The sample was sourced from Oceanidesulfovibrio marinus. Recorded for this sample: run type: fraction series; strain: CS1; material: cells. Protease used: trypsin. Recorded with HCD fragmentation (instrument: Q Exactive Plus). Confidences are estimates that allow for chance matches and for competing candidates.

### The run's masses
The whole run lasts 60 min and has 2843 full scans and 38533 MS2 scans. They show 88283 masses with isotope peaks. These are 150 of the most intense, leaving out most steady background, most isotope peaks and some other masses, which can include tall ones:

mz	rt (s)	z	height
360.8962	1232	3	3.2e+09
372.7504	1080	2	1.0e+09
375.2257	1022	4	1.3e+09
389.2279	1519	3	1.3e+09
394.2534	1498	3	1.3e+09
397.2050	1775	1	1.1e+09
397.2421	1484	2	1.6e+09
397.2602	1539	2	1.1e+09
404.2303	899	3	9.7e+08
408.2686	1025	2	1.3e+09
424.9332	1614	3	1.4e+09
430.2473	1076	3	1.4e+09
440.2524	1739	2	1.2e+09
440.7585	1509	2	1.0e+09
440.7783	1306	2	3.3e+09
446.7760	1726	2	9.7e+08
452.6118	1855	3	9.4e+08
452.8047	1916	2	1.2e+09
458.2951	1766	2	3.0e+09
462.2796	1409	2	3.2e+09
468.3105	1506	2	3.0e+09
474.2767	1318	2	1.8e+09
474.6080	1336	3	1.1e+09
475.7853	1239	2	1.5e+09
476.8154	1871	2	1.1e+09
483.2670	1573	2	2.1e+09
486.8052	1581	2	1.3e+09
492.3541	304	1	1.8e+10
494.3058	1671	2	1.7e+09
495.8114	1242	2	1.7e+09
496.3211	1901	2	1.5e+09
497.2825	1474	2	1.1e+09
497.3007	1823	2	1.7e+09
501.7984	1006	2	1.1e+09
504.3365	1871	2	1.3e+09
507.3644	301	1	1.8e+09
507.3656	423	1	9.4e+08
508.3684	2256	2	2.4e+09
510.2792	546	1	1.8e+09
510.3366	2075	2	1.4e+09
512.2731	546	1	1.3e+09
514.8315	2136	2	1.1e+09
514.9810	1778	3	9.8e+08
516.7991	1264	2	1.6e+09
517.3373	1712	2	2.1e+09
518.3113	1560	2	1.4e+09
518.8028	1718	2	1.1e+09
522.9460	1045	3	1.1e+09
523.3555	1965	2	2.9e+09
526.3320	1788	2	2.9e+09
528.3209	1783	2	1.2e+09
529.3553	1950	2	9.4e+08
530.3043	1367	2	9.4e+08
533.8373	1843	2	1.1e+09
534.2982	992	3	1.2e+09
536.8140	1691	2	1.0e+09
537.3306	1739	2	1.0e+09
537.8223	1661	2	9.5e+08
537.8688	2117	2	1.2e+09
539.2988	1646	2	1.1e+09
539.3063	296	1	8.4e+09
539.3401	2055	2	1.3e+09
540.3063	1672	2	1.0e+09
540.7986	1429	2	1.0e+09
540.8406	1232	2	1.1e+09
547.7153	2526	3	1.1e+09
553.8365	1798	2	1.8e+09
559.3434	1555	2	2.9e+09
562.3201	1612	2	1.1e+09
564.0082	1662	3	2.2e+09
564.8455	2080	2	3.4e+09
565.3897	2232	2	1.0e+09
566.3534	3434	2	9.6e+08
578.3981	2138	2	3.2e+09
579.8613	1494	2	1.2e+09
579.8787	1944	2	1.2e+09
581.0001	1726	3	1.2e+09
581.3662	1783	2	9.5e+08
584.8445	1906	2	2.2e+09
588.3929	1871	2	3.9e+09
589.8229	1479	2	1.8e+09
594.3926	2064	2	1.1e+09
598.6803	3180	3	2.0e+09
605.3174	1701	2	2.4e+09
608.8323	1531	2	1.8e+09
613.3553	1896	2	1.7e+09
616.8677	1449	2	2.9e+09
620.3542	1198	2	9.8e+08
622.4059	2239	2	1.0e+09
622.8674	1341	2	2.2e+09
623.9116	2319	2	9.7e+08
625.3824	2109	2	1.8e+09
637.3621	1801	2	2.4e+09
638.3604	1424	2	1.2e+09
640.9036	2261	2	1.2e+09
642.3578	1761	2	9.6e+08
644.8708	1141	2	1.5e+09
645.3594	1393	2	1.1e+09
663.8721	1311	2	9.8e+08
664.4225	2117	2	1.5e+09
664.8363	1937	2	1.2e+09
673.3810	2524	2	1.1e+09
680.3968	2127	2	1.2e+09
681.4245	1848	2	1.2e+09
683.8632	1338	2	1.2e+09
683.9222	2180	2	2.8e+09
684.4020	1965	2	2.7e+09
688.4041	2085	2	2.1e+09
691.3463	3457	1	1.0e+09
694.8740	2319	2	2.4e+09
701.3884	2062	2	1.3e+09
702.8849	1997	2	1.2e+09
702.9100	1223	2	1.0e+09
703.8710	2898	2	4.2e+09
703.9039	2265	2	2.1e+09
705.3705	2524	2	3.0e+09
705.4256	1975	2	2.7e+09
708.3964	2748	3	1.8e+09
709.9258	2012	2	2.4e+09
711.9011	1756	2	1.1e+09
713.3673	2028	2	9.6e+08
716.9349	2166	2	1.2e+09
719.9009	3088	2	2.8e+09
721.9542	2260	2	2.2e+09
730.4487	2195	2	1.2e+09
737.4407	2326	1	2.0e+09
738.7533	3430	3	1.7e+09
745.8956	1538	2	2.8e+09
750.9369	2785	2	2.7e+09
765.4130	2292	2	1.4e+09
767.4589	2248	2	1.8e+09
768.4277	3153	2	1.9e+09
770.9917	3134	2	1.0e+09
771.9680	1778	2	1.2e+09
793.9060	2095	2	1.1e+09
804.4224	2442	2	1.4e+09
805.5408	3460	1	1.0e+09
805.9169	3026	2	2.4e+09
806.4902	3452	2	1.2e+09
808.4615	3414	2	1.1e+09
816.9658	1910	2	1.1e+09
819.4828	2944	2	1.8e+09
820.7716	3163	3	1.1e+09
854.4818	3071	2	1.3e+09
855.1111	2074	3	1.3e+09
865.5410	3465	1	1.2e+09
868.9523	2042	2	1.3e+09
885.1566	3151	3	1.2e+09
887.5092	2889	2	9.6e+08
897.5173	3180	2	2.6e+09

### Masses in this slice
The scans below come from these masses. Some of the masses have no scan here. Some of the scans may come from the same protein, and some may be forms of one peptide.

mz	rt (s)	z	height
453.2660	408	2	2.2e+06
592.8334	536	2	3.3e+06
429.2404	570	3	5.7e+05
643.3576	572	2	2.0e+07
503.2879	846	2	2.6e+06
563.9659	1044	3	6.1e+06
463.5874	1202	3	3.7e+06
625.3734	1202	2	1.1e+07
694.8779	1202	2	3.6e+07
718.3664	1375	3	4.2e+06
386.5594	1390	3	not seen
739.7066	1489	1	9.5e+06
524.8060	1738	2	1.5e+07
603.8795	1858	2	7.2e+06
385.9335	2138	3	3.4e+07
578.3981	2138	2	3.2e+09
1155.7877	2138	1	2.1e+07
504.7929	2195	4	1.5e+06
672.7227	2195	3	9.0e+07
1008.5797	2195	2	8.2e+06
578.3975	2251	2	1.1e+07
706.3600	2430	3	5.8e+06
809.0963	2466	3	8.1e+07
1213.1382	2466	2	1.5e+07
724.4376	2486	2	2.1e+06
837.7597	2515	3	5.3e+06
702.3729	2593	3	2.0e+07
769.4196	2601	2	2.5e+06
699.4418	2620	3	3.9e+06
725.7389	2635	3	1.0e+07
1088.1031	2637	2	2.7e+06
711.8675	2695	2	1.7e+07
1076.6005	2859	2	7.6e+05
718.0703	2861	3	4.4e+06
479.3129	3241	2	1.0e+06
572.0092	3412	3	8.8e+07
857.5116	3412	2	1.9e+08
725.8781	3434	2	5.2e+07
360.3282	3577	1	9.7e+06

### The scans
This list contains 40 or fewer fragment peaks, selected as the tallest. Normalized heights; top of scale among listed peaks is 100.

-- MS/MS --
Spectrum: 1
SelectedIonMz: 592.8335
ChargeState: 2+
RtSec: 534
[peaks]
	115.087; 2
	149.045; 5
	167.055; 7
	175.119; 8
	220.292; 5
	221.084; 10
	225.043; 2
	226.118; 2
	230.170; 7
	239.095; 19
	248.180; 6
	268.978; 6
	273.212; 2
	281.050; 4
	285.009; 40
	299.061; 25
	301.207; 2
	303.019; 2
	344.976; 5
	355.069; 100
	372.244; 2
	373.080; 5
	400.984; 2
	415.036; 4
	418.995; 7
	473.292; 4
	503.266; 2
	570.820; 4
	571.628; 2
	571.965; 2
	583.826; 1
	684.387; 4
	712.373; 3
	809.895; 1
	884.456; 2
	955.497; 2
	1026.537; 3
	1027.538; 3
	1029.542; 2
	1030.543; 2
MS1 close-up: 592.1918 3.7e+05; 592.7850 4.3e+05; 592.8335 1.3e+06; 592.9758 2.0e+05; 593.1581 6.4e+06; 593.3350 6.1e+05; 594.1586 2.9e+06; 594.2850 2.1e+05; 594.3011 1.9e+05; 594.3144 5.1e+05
Ranking:
* (+229.16)-AATPNPQTR: 65%
From: Shikimate kinase (aroK, A0A6P1ZQM2), if the peptide is right
Explained peaks: 175.119: y1; 230.170: cleaved tag; 273.212: a1; 301.207: b1; 372.244: b2; 473.292: b3; 583.826: parent-H2O++; 684.387: b5; 712.373: y6; 884.456: y8

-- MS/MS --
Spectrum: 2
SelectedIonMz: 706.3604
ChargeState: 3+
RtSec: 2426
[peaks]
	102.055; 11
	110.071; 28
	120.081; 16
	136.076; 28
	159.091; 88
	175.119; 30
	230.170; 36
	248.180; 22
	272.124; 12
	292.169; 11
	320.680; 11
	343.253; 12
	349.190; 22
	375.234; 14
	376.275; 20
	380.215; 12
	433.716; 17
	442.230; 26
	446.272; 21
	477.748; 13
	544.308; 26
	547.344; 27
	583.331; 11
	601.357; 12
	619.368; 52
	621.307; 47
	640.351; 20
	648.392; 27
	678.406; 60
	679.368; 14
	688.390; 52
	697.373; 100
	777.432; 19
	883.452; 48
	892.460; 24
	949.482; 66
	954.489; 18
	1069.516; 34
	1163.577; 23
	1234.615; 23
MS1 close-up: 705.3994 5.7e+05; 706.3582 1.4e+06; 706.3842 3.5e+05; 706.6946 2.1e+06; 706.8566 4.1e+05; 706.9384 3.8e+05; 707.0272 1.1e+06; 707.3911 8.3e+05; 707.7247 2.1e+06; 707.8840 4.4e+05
Ranking:
* (+229.16)-IGFTEDGVDAWGGHASLR: 99%
From: Porin family protein (DQK91_12955, A0A6P1ZGC4)
Explained peaks: 102.055: imm. E; 110.071: imm. H; 120.081: imm. F; 159.091: imm. W; 175.119: y1; 230.170: cleaved tag; 272.124: DGV internal; 292.169: y5++; 320.680: y6++; 343.253: b1; 349.190: y7++; 375.234: y3; 433.716: y8-NH3++; 442.230: y8++; 446.272: y4; 477.748: y9++; 547.344: b3; 583.331: y5; 640.351: y6; 648.392: b4; 679.368: y7-H2O; 697.373: y7; 777.432: b5; 883.452: y8; 892.460: b6; 949.482: b7; 954.489: y9; 1069.516: y10; 1163.577: b9; 1234.615: b10

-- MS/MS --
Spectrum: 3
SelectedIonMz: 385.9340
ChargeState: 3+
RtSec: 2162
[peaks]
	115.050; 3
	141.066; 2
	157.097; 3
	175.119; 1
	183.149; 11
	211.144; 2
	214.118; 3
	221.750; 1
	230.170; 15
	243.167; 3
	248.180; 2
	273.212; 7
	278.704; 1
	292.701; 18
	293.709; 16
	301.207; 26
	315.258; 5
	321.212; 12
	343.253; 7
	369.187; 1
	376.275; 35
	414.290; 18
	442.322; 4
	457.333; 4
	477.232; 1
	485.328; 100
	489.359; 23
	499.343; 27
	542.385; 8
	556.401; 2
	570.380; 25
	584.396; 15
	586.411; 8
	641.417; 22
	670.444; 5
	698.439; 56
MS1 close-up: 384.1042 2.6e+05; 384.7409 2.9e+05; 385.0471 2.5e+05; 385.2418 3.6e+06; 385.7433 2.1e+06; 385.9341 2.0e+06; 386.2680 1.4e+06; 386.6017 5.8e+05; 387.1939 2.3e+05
Ranking:
* (+229.16)-IVGAPLK(+229.16): 99%
From: Flavodoxin (DQK91_10335, A0A6P1ZH82)
Explained peaks: 230.170: cleaved tag; 293.709: y3++; 315.258: a1; 343.253: b1; 376.275: y1; 442.322: b2; 489.359: y2; 499.343: b3; 542.385: a4; 570.380: b4; 586.411: y3

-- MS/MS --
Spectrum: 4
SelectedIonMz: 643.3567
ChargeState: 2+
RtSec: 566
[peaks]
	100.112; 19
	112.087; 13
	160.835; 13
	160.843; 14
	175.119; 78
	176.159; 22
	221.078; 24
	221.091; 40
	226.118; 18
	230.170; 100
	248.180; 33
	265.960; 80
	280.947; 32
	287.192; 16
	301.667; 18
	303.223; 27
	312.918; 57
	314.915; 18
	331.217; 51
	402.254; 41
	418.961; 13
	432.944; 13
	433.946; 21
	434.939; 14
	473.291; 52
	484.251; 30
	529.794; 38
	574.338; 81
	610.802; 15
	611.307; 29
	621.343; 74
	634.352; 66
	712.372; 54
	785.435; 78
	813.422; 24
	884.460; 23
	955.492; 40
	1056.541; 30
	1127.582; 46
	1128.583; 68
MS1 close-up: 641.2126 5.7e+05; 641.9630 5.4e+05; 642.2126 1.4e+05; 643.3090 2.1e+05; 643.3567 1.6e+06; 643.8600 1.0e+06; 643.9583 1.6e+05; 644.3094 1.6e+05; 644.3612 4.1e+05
Ranking:
* (+229.16)-TAATPNPQTR: 99%
From: Shikimate kinase (aroK, A0A6P1ZQM2)
Explained peaks: 112.087: imm. R-NH3; 175.119: y1; 226.118: PQ internal; 230.170: cleaved tag; 303.223: a1; 331.217: b1; 402.254: b2; 473.291: b3; 484.251: y4-NH3; 574.338: b4; 634.352: parent-H2O++; 712.372: y6; 785.435: b6; 813.422: y7; 884.460: y8; 955.492: y9

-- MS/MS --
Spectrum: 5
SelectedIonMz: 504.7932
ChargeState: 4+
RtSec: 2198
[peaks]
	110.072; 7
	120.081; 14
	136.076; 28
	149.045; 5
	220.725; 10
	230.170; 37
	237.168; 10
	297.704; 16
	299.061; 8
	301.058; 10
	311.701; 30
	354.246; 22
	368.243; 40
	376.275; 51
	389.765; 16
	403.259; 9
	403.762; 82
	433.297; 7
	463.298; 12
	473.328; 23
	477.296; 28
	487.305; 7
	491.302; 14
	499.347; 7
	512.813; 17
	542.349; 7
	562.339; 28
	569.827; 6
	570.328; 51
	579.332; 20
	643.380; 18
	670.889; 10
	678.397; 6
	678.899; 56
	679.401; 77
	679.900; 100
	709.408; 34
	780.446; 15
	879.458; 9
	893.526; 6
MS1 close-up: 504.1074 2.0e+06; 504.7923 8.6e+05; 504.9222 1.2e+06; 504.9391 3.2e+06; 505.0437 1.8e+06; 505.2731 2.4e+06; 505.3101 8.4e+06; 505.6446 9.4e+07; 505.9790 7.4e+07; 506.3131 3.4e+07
Ranking:
* (+229.16)-QLAAQVEQVAQTSGK(+229.16): 60%
From: DUF6651 domain-containing protein (E8L03_00410, A0ABX6NA59), if the peptide is right
Explained peaks: 230.170: cleaved tag; 376.275: y1; 433.297: y2; 542.349: b3

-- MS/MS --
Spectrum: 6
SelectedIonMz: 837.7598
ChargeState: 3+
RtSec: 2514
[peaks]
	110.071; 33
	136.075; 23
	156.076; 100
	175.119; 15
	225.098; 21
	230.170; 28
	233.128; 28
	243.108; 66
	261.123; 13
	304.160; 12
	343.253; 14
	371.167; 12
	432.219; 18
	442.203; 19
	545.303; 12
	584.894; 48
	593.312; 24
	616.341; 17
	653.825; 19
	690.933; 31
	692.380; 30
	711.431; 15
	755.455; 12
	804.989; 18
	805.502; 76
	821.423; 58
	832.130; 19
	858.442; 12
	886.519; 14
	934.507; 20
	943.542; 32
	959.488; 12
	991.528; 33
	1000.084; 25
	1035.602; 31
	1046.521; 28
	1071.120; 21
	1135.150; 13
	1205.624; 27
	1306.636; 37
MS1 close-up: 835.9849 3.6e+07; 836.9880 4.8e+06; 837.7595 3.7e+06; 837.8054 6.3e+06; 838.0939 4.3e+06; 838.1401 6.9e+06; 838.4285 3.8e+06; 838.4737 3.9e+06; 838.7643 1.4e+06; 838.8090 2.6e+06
Ranking:
* (+229.16)-EYAVELGVDPYSTNQALQER: 99%
From: Uncharacterized protein (E8L03_20605, A0ABX6NKF5)
Explained peaks: 136.075: imm. Y; 175.119: y1; 230.170: cleaved tag; 304.160: y2; 432.219: y3; 545.303: y4; 593.312: b3; 616.341: y5; 653.825: y11++; 692.380: b4; 821.423: b5; 858.442: y7; 934.507: b6; 959.488: y8; 991.528: b7; 1046.521: y9; 1205.624: b9; 1306.636: y11

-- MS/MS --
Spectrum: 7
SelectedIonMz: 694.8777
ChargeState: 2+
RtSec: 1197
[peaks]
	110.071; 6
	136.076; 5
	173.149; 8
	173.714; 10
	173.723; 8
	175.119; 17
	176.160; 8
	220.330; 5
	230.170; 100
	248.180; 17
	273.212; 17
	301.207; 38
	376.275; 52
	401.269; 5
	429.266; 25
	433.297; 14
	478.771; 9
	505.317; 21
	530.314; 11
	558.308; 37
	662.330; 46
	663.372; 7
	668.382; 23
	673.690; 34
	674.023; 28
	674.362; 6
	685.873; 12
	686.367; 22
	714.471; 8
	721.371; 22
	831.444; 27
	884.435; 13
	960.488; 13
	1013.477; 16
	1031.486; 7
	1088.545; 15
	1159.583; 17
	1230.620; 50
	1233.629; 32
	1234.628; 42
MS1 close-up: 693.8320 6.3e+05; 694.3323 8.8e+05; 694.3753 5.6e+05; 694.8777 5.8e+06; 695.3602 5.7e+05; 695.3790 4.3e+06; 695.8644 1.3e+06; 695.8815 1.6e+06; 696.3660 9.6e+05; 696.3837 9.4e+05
Ranking:
* (+229.16)-AQEYYEK(+229.16): 99%
From: Tetratricopeptide repeat protein (DQK91_21570, A0A6P1Z9R1)
Explained peaks: 136.076: imm. Y; 230.170: cleaved tag; 273.212: a1; 301.207: b1; 376.275: y1; 401.269: a2; 429.266: b2; 505.317: y2; 530.314: a3; 558.308: b3; 668.382: y3; 685.873: parent-H2O++; 686.367: parent-NH3++; 721.371: b4; 831.444: y4; 884.435: b5; 960.488: y5; 1013.477: b6; 1088.545: y6

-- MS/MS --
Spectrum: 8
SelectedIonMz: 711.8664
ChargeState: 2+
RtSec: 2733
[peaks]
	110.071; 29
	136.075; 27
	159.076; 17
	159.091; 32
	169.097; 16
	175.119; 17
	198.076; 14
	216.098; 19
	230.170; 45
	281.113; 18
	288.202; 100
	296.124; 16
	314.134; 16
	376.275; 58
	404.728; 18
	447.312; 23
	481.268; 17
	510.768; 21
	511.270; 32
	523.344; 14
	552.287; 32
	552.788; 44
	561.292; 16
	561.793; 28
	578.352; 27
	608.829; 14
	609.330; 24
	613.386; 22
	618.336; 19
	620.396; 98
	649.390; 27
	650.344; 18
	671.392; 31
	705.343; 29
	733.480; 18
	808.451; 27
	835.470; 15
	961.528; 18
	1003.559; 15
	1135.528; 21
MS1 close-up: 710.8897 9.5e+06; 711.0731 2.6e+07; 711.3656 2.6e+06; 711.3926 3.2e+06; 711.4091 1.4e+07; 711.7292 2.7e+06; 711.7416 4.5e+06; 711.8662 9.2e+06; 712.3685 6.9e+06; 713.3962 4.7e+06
Ranking: no peptide assigned

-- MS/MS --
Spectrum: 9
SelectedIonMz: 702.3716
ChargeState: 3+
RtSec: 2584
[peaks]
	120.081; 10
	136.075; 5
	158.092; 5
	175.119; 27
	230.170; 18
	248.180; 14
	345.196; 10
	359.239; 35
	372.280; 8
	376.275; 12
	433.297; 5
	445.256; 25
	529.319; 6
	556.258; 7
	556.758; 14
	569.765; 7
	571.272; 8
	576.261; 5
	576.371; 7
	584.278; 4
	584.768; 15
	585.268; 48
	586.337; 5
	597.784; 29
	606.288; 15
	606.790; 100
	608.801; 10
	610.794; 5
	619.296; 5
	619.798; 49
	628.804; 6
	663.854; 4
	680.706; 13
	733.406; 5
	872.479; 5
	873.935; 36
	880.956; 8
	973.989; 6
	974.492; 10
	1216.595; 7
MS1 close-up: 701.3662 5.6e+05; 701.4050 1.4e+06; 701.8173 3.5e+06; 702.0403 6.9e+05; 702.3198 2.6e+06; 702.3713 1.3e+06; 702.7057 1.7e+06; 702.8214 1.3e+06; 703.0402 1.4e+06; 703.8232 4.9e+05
Ranking:
* (+229.16)-DLAGFRPPGGESFADLAR: 90%
From: phosphoglycerate mutase (2,3-diphosphoglycerate-dependent) (E8L03_11930, A0ABX6NG47)
Explained peaks: 120.081: imm. F; 158.092: y1-NH3; 175.119: y1; 230.170: cleaved tag; 345.196: b1; 359.239: y3; 445.256: b6++; 529.319: b3; 586.337: b4; 608.801: y12++; 663.854: b11++; 733.406: b5; 872.479: b6-NH3; 873.935: b15++; 880.956: y17++; 1216.595: y12

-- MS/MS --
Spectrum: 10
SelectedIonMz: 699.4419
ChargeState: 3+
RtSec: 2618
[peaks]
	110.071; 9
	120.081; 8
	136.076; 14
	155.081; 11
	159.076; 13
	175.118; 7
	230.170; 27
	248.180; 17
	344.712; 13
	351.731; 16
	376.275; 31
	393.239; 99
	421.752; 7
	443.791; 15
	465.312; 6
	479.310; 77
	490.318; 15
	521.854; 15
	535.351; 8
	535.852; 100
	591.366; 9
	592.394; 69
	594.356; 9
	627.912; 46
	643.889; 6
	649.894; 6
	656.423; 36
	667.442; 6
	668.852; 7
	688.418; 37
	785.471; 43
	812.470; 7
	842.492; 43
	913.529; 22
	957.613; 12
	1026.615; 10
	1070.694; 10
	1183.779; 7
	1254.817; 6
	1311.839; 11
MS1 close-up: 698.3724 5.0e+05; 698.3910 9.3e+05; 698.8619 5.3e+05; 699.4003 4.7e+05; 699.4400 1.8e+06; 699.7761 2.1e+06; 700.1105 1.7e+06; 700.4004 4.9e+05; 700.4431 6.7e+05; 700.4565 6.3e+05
Ranking:
* (+229.16)-K(+229.16)DALAILAGPPTNK(+229.16): 99%
From: DUF6651 domain-containing protein (E8L03_00410, A0ABX6NA59)
Explained peaks: 155.081: GP internal; 230.170: cleaved tag; 344.712: y4++; 351.731: b2++; 376.275: y1; 393.239: y5++; 421.752: y6++; 443.791: b4++; 479.310: b5++; 490.318: y2; 535.852: b6++; 591.366: y3; 592.394: b7++; 627.912: b8++; 656.423: b9++; 688.418: y4; 785.471: y5; 842.492: y6; 913.529: y7; 957.613: b5; 1026.615: y8; 1070.694: b6; 1183.779: b7; 1254.817: b8; 1311.839: b9

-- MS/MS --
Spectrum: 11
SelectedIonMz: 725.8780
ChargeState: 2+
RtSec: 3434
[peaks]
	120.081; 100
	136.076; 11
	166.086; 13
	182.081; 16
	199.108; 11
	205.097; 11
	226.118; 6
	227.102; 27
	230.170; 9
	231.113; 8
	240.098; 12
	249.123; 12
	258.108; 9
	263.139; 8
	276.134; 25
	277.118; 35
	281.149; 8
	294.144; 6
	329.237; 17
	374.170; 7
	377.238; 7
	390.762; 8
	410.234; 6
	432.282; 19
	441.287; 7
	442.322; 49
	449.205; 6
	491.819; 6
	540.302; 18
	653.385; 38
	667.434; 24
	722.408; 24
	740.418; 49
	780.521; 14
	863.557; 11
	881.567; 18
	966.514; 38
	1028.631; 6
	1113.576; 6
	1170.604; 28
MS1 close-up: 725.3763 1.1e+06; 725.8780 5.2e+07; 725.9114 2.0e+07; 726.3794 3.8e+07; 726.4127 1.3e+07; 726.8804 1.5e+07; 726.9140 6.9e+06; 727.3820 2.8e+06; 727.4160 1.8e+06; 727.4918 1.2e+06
Ranking:
* (+229.16)-FYISPEFGVY: 99%
From: Porin family protein (DQK91_12955, A0A6P1ZGC4)
Explained peaks: 120.081: imm. F; 136.076: imm. Y; 182.081: y1; 199.108: PE-CO internal; 205.097: FG internal; 227.102: PE internal; 230.170: cleaved tag; 249.123: EF-CO internal; 263.139: y2-H2O; 277.118: EF internal; 281.149: y2; 374.170: PEF internal; 377.238: b1; 540.302: b2; 653.385: b3; 722.408: b4-H2O; 740.418: b4; 966.514: b6; 1113.576: b7; 1170.604: b8

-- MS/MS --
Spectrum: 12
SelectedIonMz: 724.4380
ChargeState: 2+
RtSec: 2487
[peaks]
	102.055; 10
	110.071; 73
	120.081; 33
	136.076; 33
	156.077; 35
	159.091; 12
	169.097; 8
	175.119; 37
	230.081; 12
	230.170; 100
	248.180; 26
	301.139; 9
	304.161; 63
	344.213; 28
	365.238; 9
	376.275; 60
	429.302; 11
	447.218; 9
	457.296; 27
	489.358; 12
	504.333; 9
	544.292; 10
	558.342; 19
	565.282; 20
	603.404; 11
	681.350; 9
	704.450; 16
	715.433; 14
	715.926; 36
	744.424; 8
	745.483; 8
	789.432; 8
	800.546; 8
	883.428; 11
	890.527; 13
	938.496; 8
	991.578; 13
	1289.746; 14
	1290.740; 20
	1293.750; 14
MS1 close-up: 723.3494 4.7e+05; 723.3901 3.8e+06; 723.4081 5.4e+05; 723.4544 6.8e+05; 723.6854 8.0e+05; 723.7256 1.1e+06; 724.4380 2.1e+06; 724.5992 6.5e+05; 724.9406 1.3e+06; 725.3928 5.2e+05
Ranking:
* (+229.16)-NLTWTNLK(+229.16): 99%
From: C4-dicarboxylate ABC transporter permease (DQK91_16200, A0A6P1ZH75)
Explained peaks: 159.091: imm. W; 230.170: cleaved tag; 344.213: b1; 376.275: y1; 429.302: a2; 457.296: b2; 489.358: y2; 558.342: b3; 603.404: y3; 704.450: y4; 715.433: parent-H2O++; 715.926: parent-NH3++; 744.424: b4; 890.527: y5; 991.578: y6

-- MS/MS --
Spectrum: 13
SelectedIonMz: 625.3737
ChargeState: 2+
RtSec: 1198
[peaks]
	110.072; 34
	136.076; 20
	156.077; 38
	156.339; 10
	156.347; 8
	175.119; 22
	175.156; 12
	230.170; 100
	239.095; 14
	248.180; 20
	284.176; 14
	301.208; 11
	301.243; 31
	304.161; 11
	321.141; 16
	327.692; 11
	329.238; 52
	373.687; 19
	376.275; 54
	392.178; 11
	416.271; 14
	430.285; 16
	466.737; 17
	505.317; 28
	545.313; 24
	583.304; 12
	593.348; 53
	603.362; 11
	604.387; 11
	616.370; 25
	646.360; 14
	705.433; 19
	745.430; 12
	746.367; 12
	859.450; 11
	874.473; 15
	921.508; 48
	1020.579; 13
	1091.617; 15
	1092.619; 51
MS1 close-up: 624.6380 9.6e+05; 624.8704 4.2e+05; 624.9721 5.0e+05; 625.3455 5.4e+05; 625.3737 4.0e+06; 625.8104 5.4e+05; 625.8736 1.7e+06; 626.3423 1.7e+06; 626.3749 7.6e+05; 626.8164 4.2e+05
Ranking:
* (+229.16)-VSETVEK(+229.16): 99%
From: Flavodoxin (DQK91_10335, A0A6P1ZH82)
Explained peaks: 230.170: cleaved tag; 301.243: a1; 329.238: b1; 376.275: y1; 416.271: b2; 505.317: y2; 545.313: b3; 604.387: y3; 616.370: parent-H2O++; 646.360: b4; 705.433: y4; 745.430: b5; 874.473: b6; 921.508: y6

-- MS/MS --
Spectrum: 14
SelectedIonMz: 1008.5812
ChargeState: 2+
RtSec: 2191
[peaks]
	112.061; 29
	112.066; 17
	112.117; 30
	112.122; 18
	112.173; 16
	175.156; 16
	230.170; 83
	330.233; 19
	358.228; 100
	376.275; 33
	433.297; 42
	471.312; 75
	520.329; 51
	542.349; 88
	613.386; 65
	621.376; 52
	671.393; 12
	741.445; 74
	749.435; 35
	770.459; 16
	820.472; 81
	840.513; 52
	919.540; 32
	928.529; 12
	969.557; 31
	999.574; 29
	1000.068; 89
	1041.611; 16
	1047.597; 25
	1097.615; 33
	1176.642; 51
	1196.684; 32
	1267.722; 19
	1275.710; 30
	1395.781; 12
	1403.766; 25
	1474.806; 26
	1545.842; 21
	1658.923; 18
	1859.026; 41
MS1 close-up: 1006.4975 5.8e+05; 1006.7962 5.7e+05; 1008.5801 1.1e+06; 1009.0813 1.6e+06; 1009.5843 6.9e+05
Ranking:
* (+229.16)-QLAAQVEQVAQTSGK(+229.16): 99%
From: DUF6651 domain-containing protein (E8L03_00410, A0ABX6NA59)
Explained peaks: 230.170: cleaved tag; 330.233: a1; 358.228: b1; 376.275: y1; 433.297: y2; 471.312: b2; 520.329: y3; 542.349: b3; 613.386: b4; 621.376: y4; 741.445: b5; 749.435: y5; 820.472: y6; 840.513: b6; 919.540: y7; 969.557: b7; 999.574: parent-H2O++; 1000.068: parent-NH3++; 1047.597: y8; 1097.615: b8; 1176.642: y9; 1196.684: b9; 1267.722: b10; 1275.710: y10; 1395.781: b11; 1403.766: y11; 1474.806: y12; 1545.842: y13; 1658.923: y14

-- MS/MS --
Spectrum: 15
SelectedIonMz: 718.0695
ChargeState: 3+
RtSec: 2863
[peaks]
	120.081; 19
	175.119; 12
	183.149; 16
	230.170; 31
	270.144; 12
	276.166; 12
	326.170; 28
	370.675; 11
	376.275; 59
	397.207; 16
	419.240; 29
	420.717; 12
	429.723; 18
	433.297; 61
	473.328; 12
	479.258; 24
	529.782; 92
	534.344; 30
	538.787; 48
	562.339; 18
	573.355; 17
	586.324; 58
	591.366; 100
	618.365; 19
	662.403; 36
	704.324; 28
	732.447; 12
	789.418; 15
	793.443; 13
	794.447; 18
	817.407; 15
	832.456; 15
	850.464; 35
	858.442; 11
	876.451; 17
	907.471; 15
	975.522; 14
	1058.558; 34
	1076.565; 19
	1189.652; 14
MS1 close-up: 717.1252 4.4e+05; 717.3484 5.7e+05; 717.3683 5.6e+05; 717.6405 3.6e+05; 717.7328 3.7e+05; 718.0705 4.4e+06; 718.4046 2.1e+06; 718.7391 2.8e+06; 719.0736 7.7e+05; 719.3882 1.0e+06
Ranking:
* (+229.16)-LSEETSVTLIGMAGTGK(+229.16): 99%
From: Shikimate kinase (aroK, A0A6P1ZQM2)
Explained peaks: 230.170: cleaved tag; 376.275: y1; 433.297: y2; 534.344: y3; 573.355: y4-H2O; 591.366: y4; 662.403: y5; 789.418: b5; 793.443: y6; 832.456: y7-H2O; 850.464: y7; 858.442: b6-H2O; 876.451: b6; 975.522: b7; 1058.558: b8-H2O; 1076.565: b8; 1189.652: b9

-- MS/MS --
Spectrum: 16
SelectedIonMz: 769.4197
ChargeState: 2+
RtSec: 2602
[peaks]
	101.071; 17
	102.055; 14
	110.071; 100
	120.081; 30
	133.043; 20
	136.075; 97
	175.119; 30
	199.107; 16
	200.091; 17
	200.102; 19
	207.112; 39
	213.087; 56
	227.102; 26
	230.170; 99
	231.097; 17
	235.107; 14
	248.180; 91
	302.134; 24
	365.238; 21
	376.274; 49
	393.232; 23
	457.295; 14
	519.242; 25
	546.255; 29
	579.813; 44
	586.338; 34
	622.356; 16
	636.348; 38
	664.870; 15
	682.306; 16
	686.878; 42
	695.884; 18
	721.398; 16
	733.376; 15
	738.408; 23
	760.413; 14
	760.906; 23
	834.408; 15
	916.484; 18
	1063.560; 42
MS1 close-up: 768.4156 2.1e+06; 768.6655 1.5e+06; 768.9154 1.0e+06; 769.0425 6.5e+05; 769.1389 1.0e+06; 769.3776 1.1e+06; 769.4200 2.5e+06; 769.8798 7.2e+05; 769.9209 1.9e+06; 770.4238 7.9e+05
Ranking: no peptide assigned

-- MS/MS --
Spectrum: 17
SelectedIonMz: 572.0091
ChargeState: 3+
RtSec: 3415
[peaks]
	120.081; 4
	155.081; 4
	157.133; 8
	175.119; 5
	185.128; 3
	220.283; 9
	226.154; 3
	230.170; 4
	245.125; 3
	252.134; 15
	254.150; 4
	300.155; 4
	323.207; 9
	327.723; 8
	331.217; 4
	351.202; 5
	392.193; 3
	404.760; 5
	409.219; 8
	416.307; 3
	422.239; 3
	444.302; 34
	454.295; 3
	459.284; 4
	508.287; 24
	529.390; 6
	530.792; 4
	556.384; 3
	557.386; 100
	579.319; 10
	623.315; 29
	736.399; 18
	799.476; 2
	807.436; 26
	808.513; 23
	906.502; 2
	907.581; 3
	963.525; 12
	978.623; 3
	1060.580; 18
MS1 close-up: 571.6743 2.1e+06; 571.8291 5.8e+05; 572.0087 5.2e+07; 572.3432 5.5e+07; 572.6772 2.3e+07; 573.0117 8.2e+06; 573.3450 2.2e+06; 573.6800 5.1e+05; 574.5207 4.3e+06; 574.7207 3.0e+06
Ranking:
* (+229.16)-TLLPPGVALDVFSR: 99%
From: DUF6651 domain-containing protein (E8L03_00410, A0ABX6NA59)
Explained peaks: 120.081: imm. F; 155.081: PG internal; 157.133: AL-CO internal; 175.119: y1; 185.128: AL internal; 230.170: cleaved tag; 245.125: y2-NH3; 252.134: PPG internal; 254.150: PGV internal; 300.155: ALD internal; 331.217: b1; 351.202: PPGV internal; 392.193: y3-NH3; 409.219: y3; 416.307: a2; 422.239: PPGVA internal; 444.302: b2; 508.287: y4; 529.390: a3; 530.792: y10++; 557.386: b3; 579.319: y11++; 623.315: y5; 736.399: y6; 807.436: y7; 808.513: b6; 906.502: y8; 907.581: b7; 963.525: y9; 978.623: b8; 1060.580: y10

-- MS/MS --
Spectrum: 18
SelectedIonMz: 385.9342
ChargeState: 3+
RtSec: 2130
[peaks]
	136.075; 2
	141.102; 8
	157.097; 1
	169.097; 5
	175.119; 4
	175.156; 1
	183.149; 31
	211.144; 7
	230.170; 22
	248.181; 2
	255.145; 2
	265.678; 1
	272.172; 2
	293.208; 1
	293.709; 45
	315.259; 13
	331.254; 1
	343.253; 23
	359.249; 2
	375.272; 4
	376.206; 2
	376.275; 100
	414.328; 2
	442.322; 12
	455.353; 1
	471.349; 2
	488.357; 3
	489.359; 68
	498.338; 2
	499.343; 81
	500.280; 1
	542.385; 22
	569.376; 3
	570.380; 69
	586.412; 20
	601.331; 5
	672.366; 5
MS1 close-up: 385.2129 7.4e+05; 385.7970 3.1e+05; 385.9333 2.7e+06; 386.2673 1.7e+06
The same precursor as scan 3. Shared peaks include scan 3's b1, b2, b3, b4, y1, y2, y3 and y3++.
Ranking:
* (+229.16)-IVGAPLK(+229.16): 99%
From: Flavodoxin (DQK91_10335, A0A6P1ZH82)
Explained peaks: 141.102: AP-CO internal; 157.097: VG internal; 169.097: AP internal; 183.149: PL-CO internal; 211.144: PL internal; 230.170: cleaved tag; 293.709: y3++; 315.259: a1; 343.253: b1; 359.249: y1-NH3; 376.275: y1; 414.328: a2; 442.322: b2; 471.349: a3; 489.359: y2; 499.343: b3; 542.385: a4; 570.380: b4; 586.412: y3

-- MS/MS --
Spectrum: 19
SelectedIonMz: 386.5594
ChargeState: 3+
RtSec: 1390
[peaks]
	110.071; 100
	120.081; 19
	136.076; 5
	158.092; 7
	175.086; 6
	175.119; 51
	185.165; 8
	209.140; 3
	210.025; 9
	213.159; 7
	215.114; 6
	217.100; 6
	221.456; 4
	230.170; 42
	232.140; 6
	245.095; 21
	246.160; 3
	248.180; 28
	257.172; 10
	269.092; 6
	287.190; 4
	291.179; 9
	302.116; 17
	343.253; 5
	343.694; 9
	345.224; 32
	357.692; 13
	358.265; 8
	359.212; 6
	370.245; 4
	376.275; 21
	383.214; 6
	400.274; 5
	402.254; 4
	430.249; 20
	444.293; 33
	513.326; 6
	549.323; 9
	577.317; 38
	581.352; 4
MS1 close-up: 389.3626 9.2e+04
Ranking:
* (+229.16)-EAFHVIGR: 99%
From: Cyclic nucleotide-binding/CBS domain-containing protein (E8L03_06825, A0ABX6NDI9)
Explained peaks: 110.071: imm. H; 120.081: imm. F; 158.092: y1-NH3; 175.119: y1; 185.165: VI-CO internal; 213.159: VI internal; 215.114: y2-NH3; 230.170: cleaved tag; 232.140: y2; 291.179: y5++; 345.224: y3; 357.692: b4++; 359.212: b1; 402.254: a2; 430.249: b2; 444.293: y4; 549.323: a3; 577.317: b3; 581.352: y5

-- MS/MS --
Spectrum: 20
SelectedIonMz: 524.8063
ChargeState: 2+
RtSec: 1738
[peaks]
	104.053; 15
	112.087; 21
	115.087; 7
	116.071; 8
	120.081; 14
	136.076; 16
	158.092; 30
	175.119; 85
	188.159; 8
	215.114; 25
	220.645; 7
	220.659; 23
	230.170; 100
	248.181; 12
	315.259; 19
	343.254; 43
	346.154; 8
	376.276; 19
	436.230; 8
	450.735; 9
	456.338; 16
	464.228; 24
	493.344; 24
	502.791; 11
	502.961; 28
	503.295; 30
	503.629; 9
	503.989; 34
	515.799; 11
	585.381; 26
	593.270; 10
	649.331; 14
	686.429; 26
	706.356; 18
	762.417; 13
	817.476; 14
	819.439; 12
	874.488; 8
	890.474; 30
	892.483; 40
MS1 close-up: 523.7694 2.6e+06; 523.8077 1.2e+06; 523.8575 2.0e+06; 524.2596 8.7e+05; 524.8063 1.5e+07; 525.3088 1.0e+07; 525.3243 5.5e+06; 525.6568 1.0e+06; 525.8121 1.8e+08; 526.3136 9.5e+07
Ranking:
* (+229.16)-ILM(+15.99)VDGR: 95%
From: Uncharacterized protein (E8L03_20605, A0ABX6NKF5)
Explained peaks: 104.053: imm. M; 112.087: imm. R-NH3; 158.092: y1-NH3; 175.119: y1; 215.114: y2-NH3; 230.170: cleaved tag; 315.259: a1; 343.254: b1; 456.338: b2; 515.799: parent-H2O++; 593.270: y5; 706.356: y6; 817.476: b5; 874.488: b6

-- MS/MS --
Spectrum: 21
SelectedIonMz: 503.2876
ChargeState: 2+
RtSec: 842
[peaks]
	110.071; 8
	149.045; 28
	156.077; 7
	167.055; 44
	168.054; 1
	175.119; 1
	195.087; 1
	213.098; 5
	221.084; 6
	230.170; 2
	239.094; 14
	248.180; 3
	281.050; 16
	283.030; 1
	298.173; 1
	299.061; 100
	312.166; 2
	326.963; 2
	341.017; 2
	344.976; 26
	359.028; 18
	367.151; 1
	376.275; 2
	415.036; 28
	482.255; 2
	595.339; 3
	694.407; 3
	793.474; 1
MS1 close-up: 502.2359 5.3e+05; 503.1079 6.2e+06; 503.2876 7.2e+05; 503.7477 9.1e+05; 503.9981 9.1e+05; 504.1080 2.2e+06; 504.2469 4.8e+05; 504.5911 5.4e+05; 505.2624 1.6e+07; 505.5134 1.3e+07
Ranking:
* (+229.16)-DHLVVGH: 85%
From: phosphoglycerate mutase (2,3-diphosphoglycerate-dependent) (E8L03_11930, A0ABX6NG47)
Explained peaks: 110.071: imm. H; 156.077: y1; 195.087: y2-H2O; 213.098: y2; 230.170: cleaved tag; 312.166: y3; 482.255: b2; 595.339: b3; 694.407: b4; 793.474: b5

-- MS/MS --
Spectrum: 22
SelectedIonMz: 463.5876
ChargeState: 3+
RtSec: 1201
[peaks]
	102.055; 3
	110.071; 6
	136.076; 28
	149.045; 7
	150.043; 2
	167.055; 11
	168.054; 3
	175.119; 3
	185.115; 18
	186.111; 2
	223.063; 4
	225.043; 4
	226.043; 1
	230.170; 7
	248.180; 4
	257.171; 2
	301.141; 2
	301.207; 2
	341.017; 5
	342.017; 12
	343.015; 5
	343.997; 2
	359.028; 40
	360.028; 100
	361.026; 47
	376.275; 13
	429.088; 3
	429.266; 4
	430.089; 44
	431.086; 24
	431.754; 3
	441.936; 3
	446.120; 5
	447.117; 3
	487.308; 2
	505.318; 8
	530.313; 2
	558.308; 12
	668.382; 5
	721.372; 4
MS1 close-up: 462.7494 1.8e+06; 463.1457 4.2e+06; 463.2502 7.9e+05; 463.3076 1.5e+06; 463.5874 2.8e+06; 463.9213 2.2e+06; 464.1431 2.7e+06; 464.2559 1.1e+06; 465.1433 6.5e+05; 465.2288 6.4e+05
Same neutral mass as scan 7, at another charge and at about the same time. Shared peaks include scan 7's b1, b2, b3, b4, y1, y2 and y3.
Ranking:
* (+229.16)-AQEYYEK(+229.16): 99%
From: Tetratricopeptide repeat protein (DQK91_21570, A0A6P1Z9R1)
Explained peaks: 102.055: imm. E; 136.076: imm. Y; 230.170: cleaved tag; 301.207: b1; 376.275: y1; 429.266: b2; 487.308: y2-H2O; 505.318: y2; 530.313: a3; 558.308: b3; 668.382: y3; 721.372: b4

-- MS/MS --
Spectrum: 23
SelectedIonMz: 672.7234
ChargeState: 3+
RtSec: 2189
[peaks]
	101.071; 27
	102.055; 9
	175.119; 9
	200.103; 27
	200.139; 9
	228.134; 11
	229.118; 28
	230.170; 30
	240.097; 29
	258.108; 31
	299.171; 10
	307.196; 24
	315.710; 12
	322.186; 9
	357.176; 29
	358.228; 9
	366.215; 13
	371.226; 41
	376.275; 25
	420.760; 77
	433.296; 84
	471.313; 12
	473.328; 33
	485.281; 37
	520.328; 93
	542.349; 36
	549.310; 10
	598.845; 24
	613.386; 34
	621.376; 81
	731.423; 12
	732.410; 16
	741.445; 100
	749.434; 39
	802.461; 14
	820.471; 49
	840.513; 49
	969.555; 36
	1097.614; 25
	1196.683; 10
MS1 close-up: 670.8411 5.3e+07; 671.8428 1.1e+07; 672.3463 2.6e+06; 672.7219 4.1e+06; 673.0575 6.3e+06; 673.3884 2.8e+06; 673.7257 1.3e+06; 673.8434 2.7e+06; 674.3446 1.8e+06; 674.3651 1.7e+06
Same neutral mass as scan 14, in a different charge state and at about the same time. Shared peaks include scan 14's b8, b9, y1, y2, y3, y4, y5 and y6.
Ranking:
* (+229.16)-QLAAQVEQVAQTSGK(+229.16): 99%
From: DUF6651 domain-containing protein (E8L03_00410, A0ABX6NA59)
Explained peaks: 101.071: imm. Q; 102.055: imm. E; 200.103: AQ internal; 200.139: QV-CO internal; 228.134: QV internal; 229.118: VE internal; 230.170: cleaved tag; 240.097: EQ-H2O internal; 258.108: EQ internal; 299.171: AQV internal; 357.176: QVE internal; 358.228: b1; 366.215: y5-H2O++; 376.275: y1; 433.296: y2; 471.313: b2; 520.328: y3; 542.349: b3; 613.386: b4; 621.376: y4; 731.423: y5-H2O; 732.410: y5-NH3; 741.445: b5; 749.434: y5; 802.461: y6-H2O; 820.471: y6; 840.513: b6; 969.555: b7; 1097.614: b8; 1196.683: b9

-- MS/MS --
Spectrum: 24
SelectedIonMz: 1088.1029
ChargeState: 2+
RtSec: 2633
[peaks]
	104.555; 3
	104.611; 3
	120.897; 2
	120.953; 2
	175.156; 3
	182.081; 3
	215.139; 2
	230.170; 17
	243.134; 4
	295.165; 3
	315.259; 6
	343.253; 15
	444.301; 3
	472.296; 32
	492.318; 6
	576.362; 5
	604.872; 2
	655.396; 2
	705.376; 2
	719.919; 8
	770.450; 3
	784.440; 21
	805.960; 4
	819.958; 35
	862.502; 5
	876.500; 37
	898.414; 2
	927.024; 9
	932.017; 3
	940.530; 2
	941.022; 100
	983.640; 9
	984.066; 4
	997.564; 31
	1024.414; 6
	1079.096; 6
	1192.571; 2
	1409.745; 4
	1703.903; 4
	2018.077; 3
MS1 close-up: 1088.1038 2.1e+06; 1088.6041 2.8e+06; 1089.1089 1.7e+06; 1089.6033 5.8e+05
Ranking:
* (+229.16)-IEPGK(+229.16)PAGTEEALEIY: 99%
From: DUF6651 domain-containing protein (E8L03_00410, A0ABX6NA59)
Explained peaks: 182.081: y1; 215.139: LE-CO internal; 230.170: cleaved tag; 243.134: LE internal; 295.165: y2; 315.259: a1; 343.253: b1; 444.301: a2; 472.296: b2; 604.872: b8++; 655.396: b9++; 719.919: b10++; 784.440: b11++; 819.958: b12++; 876.500: b13++; 932.017: b14-H2O++; 941.022: b14++; 997.564: b15++; 1079.096: parent-H2O++; 1192.571: y11; 1703.903: y14

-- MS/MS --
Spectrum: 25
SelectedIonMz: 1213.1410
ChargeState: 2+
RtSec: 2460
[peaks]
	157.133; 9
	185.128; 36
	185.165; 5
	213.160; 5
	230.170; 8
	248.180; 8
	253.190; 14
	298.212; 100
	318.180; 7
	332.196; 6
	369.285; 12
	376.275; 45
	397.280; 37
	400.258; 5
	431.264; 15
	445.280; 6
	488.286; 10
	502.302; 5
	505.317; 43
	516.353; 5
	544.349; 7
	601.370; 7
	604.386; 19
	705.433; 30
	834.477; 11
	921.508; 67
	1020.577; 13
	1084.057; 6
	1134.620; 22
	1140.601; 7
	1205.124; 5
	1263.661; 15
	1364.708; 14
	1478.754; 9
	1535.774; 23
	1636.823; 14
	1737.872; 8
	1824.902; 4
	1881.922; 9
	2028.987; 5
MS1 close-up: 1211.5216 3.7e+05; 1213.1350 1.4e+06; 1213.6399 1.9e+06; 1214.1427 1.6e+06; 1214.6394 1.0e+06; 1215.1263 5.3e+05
Compared with scan 13, this peptide measures about 1175.53 Da heavier. The peaks in common include scan 13's y1, y2, y3, y4 and y6.
Ranking:
* ALIVFGSTTGNTENVSETVEK(+229.16): 99%
From: Flavodoxin (DQK91_10335, A0A6P1ZH82)
Explained peaks: 157.133: a2; 185.128: b2; 185.165: IV-CO internal; 213.160: IV internal; 230.170: cleaved tag; 298.212: b3; 369.285: a4; 376.275: y1; 397.280: b4; 488.286: y2-NH3; 505.317: y2; 516.353: a5; 544.349: b5; 601.370: b6; 604.386: y3; 705.433: y4; 834.477: y5; 921.508: y6; 1020.577: y7; 1134.620: y8; 1263.661: y9; 1364.708: y10; 1478.754: y11; 1535.774: y12; 1636.823: y13; 1737.872: y14; 1824.902: y15; 1881.922: y16; 2028.987: y17

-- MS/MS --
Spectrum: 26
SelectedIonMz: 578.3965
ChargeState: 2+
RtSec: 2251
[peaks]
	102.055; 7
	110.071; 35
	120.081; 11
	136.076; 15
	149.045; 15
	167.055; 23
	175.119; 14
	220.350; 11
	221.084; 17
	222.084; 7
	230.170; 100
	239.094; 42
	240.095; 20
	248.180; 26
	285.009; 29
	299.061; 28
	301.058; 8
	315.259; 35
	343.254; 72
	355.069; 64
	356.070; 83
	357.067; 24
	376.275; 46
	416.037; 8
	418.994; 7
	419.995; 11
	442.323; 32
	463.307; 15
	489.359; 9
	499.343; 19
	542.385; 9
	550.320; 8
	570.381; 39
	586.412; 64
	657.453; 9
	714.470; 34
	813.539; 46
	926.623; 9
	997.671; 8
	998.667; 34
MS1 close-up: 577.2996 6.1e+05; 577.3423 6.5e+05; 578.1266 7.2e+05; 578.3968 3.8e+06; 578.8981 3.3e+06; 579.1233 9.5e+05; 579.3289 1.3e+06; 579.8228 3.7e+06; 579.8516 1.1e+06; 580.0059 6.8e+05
The same neutral mass as scan 3, at another charge. The peaks in common include that scan's b1, b2, b3, b4, y1, y2 and y3.
Ranking:
* (+229.16)-IVGAPLK(+229.16): 99%
From: Flavodoxin (DQK91_10335, A0A6P1ZH82)
Explained peaks: 230.170: cleaved tag; 315.259: a1; 343.254: b1; 376.275: y1; 442.323: b2; 489.359: y2; 499.343: b3; 542.385: a4; 570.381: b4; 586.412: y3; 657.453: y4; 714.470: y5; 813.539: y6

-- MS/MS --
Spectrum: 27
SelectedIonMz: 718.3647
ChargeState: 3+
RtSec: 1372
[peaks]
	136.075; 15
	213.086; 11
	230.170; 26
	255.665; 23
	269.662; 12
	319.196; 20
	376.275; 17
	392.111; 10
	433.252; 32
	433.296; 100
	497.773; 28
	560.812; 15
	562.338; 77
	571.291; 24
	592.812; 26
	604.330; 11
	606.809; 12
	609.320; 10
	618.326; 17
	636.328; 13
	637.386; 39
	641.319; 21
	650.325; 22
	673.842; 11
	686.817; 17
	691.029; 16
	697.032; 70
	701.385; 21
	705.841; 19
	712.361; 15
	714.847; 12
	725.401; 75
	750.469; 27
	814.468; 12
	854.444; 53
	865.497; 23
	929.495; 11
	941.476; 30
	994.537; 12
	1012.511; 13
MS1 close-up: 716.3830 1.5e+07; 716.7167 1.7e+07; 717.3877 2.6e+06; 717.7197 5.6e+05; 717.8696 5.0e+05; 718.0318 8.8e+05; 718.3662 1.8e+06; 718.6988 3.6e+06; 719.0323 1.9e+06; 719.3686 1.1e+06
Ranking: unidentified

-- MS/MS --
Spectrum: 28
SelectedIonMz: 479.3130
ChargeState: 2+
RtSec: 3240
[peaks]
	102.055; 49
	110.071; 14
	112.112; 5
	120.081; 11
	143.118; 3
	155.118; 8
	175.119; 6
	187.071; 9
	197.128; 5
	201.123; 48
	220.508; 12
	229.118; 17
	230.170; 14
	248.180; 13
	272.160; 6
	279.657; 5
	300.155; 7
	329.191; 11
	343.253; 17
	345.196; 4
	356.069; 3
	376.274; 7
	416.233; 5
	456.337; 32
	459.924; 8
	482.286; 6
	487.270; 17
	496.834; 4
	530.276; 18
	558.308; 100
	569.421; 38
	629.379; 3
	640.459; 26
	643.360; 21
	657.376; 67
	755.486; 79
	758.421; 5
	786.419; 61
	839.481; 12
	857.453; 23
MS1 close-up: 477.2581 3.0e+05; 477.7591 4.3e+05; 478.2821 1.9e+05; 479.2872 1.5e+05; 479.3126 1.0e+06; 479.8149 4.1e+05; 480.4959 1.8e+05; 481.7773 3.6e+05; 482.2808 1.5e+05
Ranking:
* (+229.16)-LILADIA: 55%
From: Flavodoxin (DQK91_10335, A0A6P1ZH82), if the peptide is right
Explained peaks: 230.170: cleaved tag; 300.155: y3-H2O; 343.253: b1; 456.337: b2; 569.421: b3; 640.459: b4; 755.486: b5

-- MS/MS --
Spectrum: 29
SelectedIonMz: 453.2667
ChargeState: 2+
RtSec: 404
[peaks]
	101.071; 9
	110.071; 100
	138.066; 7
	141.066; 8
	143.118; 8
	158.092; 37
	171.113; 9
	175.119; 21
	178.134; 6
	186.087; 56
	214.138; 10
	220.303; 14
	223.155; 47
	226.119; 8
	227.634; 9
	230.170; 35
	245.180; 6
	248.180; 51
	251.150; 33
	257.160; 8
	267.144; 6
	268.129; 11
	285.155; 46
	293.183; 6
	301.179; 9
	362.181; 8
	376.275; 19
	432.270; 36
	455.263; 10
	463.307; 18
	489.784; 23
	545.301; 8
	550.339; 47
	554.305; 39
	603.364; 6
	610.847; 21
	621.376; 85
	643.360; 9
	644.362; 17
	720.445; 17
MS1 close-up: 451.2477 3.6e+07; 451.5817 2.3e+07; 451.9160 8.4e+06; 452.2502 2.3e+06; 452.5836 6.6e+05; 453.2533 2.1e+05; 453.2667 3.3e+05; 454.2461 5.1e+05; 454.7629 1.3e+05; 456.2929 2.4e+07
Ranking:
* NAVASSK(+229.16): 99%
From: DUF6651 domain-containing protein (E8L03_00410, A0ABX6NA59)
Explained peaks: 158.092: a2; 186.087: b2; 230.170: cleaved tag; 257.160: a3; 267.144: b3-H2O; 268.129: b3-NH3; 285.155: b3; 376.275: y1; 463.307: y2; 550.339: y3; 603.364: y4-H2O; 621.376: y4; 720.445: y5

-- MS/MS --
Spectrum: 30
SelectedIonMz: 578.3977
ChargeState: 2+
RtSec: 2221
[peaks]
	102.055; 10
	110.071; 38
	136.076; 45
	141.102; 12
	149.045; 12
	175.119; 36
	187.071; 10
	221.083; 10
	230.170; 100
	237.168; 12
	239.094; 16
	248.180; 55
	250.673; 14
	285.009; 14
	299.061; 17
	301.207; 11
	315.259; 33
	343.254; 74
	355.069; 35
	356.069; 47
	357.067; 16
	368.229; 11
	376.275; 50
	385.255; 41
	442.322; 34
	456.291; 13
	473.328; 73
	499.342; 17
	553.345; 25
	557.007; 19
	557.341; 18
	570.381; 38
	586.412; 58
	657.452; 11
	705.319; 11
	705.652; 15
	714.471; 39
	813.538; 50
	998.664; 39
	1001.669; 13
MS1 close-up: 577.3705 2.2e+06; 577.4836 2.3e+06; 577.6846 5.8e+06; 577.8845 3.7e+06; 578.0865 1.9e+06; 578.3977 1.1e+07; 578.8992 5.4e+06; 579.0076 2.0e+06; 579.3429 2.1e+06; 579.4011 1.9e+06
The same neutral mass as scan 18, at another charge, but 2 min later. Recurring here: that scan's b1, b2, b3, b4, y1 and y3.
Ranking:
* (+229.16)-IVGAPLK(+229.16): 99%
From: Flavodoxin (DQK91_10335, A0A6P1ZH82)
Explained peaks: 230.170: cleaved tag; 315.259: a1; 343.254: b1; 376.275: y1; 442.322: b2; 499.342: b3; 570.381: b4; 586.412: y3; 657.452: y4; 714.471: y5; 813.538: y6

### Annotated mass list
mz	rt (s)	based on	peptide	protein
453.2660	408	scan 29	NAVASSK(+229.16)	DUF6651 domain-containing protein (A0ABX6NA59)
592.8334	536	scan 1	(+229.16)-AATPNPQTR (uncertain)	aroK, if the peptide is right
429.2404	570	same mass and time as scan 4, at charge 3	(+229.16)-TAATPNPQTR	aroK
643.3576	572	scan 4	(+229.16)-TAATPNPQTR	aroK
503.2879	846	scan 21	(+229.16)-DHLVVGH	phosphoglycerate mutase (2,3-diphosphoglycerate-dependent) (A0ABX6NG47)
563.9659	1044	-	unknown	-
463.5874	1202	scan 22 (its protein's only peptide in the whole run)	(+229.16)-AQEYYEK(+229.16)	Tetratricopeptide repeat protein (A0A6P1Z9R1) (rests on one peptide)
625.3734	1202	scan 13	(+229.16)-VSETVEK(+229.16)	Flavodoxin (A0A6P1ZH82)
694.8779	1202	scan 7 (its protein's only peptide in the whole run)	(+229.16)-AQEYYEK(+229.16)	Tetratricopeptide repeat protein (A0A6P1Z9R1) (rests on one peptide)
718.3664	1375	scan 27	unknown	-
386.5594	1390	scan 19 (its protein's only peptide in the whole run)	(+229.16)-EAFHVIGR	Cyclic nucleotide-binding/CBS domain-containing protein (A0ABX6NDI9) (rests on one peptide)
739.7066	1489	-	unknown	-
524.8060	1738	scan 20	(+229.16)-ILM(+15.99)VDGR	Uncharacterized protein (A0ABX6NKF5)
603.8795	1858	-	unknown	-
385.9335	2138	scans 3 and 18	(+229.16)-IVGAPLK(+229.16)	Flavodoxin (A0A6P1ZH82)
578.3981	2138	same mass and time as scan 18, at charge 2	(+229.16)-IVGAPLK(+229.16)	Flavodoxin (A0A6P1ZH82)
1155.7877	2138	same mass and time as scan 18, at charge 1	(+229.16)-IVGAPLK(+229.16)	Flavodoxin (A0A6P1ZH82)
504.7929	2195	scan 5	(+229.16)-QLAAQVEQVAQTSGK(+229.16) (uncertain)	DUF6651 domain-containing protein (A0ABX6NA59), if the peptide is right
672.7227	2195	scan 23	(+229.16)-QLAAQVEQVAQTSGK(+229.16)	DUF6651 domain-containing protein (A0ABX6NA59)
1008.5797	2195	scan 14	(+229.16)-QLAAQVEQVAQTSGK(+229.16)	DUF6651 domain-containing protein (A0ABX6NA59)
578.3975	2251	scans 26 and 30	(+229.16)-IVGAPLK(+229.16)	Flavodoxin (A0A6P1ZH82)
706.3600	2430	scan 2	(+229.16)-IGFTEDGVDAWGGHASLR	Porin family protein (A0A6P1ZGC4)
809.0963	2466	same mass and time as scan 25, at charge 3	ALIVFGSTTGNTENVSETVEK(+229.16)	Flavodoxin (A0A6P1ZH82)
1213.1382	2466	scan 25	ALIVFGSTTGNTENVSETVEK(+229.16)	Flavodoxin (A0A6P1ZH82)
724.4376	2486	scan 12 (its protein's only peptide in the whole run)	(+229.16)-NLTWTNLK(+229.16)	C4-dicarboxylate ABC transporter permease (A0A6P1ZH75) (rests on one peptide)
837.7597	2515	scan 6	(+229.16)-EYAVELGVDPYSTNQALQER	Uncharacterized protein (A0ABX6NKF5)
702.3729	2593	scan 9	(+229.16)-DLAGFRPPGGESFADLAR	phosphoglycerate mutase (2,3-diphosphoglycerate-dependent) (A0ABX6NG47)
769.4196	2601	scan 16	unknown	-
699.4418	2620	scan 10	(+229.16)-K(+229.16)DALAILAGPPTNK(+229.16)	DUF6651 domain-containing protein (A0ABX6NA59)
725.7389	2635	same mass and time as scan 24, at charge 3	(+229.16)-IEPGK(+229.16)PAGTEEALEIY	DUF6651 domain-containing protein (A0ABX6NA59)
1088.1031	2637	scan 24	(+229.16)-IEPGK(+229.16)PAGTEEALEIY	DUF6651 domain-containing protein (A0ABX6NA59)
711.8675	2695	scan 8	unknown	-
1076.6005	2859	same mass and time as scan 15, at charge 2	(+229.16)-LSEETSVTLIGMAGTGK(+229.16)	aroK
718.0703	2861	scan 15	(+229.16)-LSEETSVTLIGMAGTGK(+229.16)	aroK
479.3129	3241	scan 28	(+229.16)-LILADIA (uncertain)	Flavodoxin (A0A6P1ZH82), if the peptide is right
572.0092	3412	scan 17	(+229.16)-TLLPPGVALDVFSR	DUF6651 domain-containing protein (A0ABX6NA59)
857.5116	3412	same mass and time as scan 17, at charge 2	(+229.16)-TLLPPGVALDVFSR	DUF6651 domain-containing protein (A0ABX6NA59)
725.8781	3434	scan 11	(+229.16)-FYISPEFGVY	Porin family protein (A0A6P1ZGC4)
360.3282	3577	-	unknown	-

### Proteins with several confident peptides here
- Scans 2 and 11: 2 peptides of Porin family protein (DQK91_12955, A0A6P1ZGC4). These scans cover residues 31-40 and 163-180 of its 183 residues.
- Scans 3, 13, 18, 25, 26 and 30: 3 peptides of Flavodoxin (DQK91_10335, A0A6P1ZH82). These scans cover residues 4-24 and 119-125 of its 147 residues. Scan 28 may belong here too.
- Scans 4 and 15: 2 peptides of Shikimate kinase (aroK, A0A6P1ZQM2). These scans cover residues 2-28 of its 180 residues. Scan 1 may belong here too.
- Scans 6 and 20: 2 peptides of Uncharacterized protein (E8L03_20605, A0ABX6NKF5). These scans cover residues 168-187 and 375-381 of its 401 residues.
- Scans 9 and 21: 2 peptides of phosphoglycerate mutase (2,3-diphosphoglycerate-dependent) (E8L03_11930, A0ABX6NG47). These scans cover residues 108-125 and 144-150 of its 207 residues.
- Scans 10, 14, 17, 23, 24 and 29: 5 peptides of DUF6651 domain-containing protein (E8L03_00410, A0ABX6NA59). These scans cover residues 6-19, 64-78, 114-120, 126-139 and 166-181 of its 239 residues. Scan 5 may belong here too.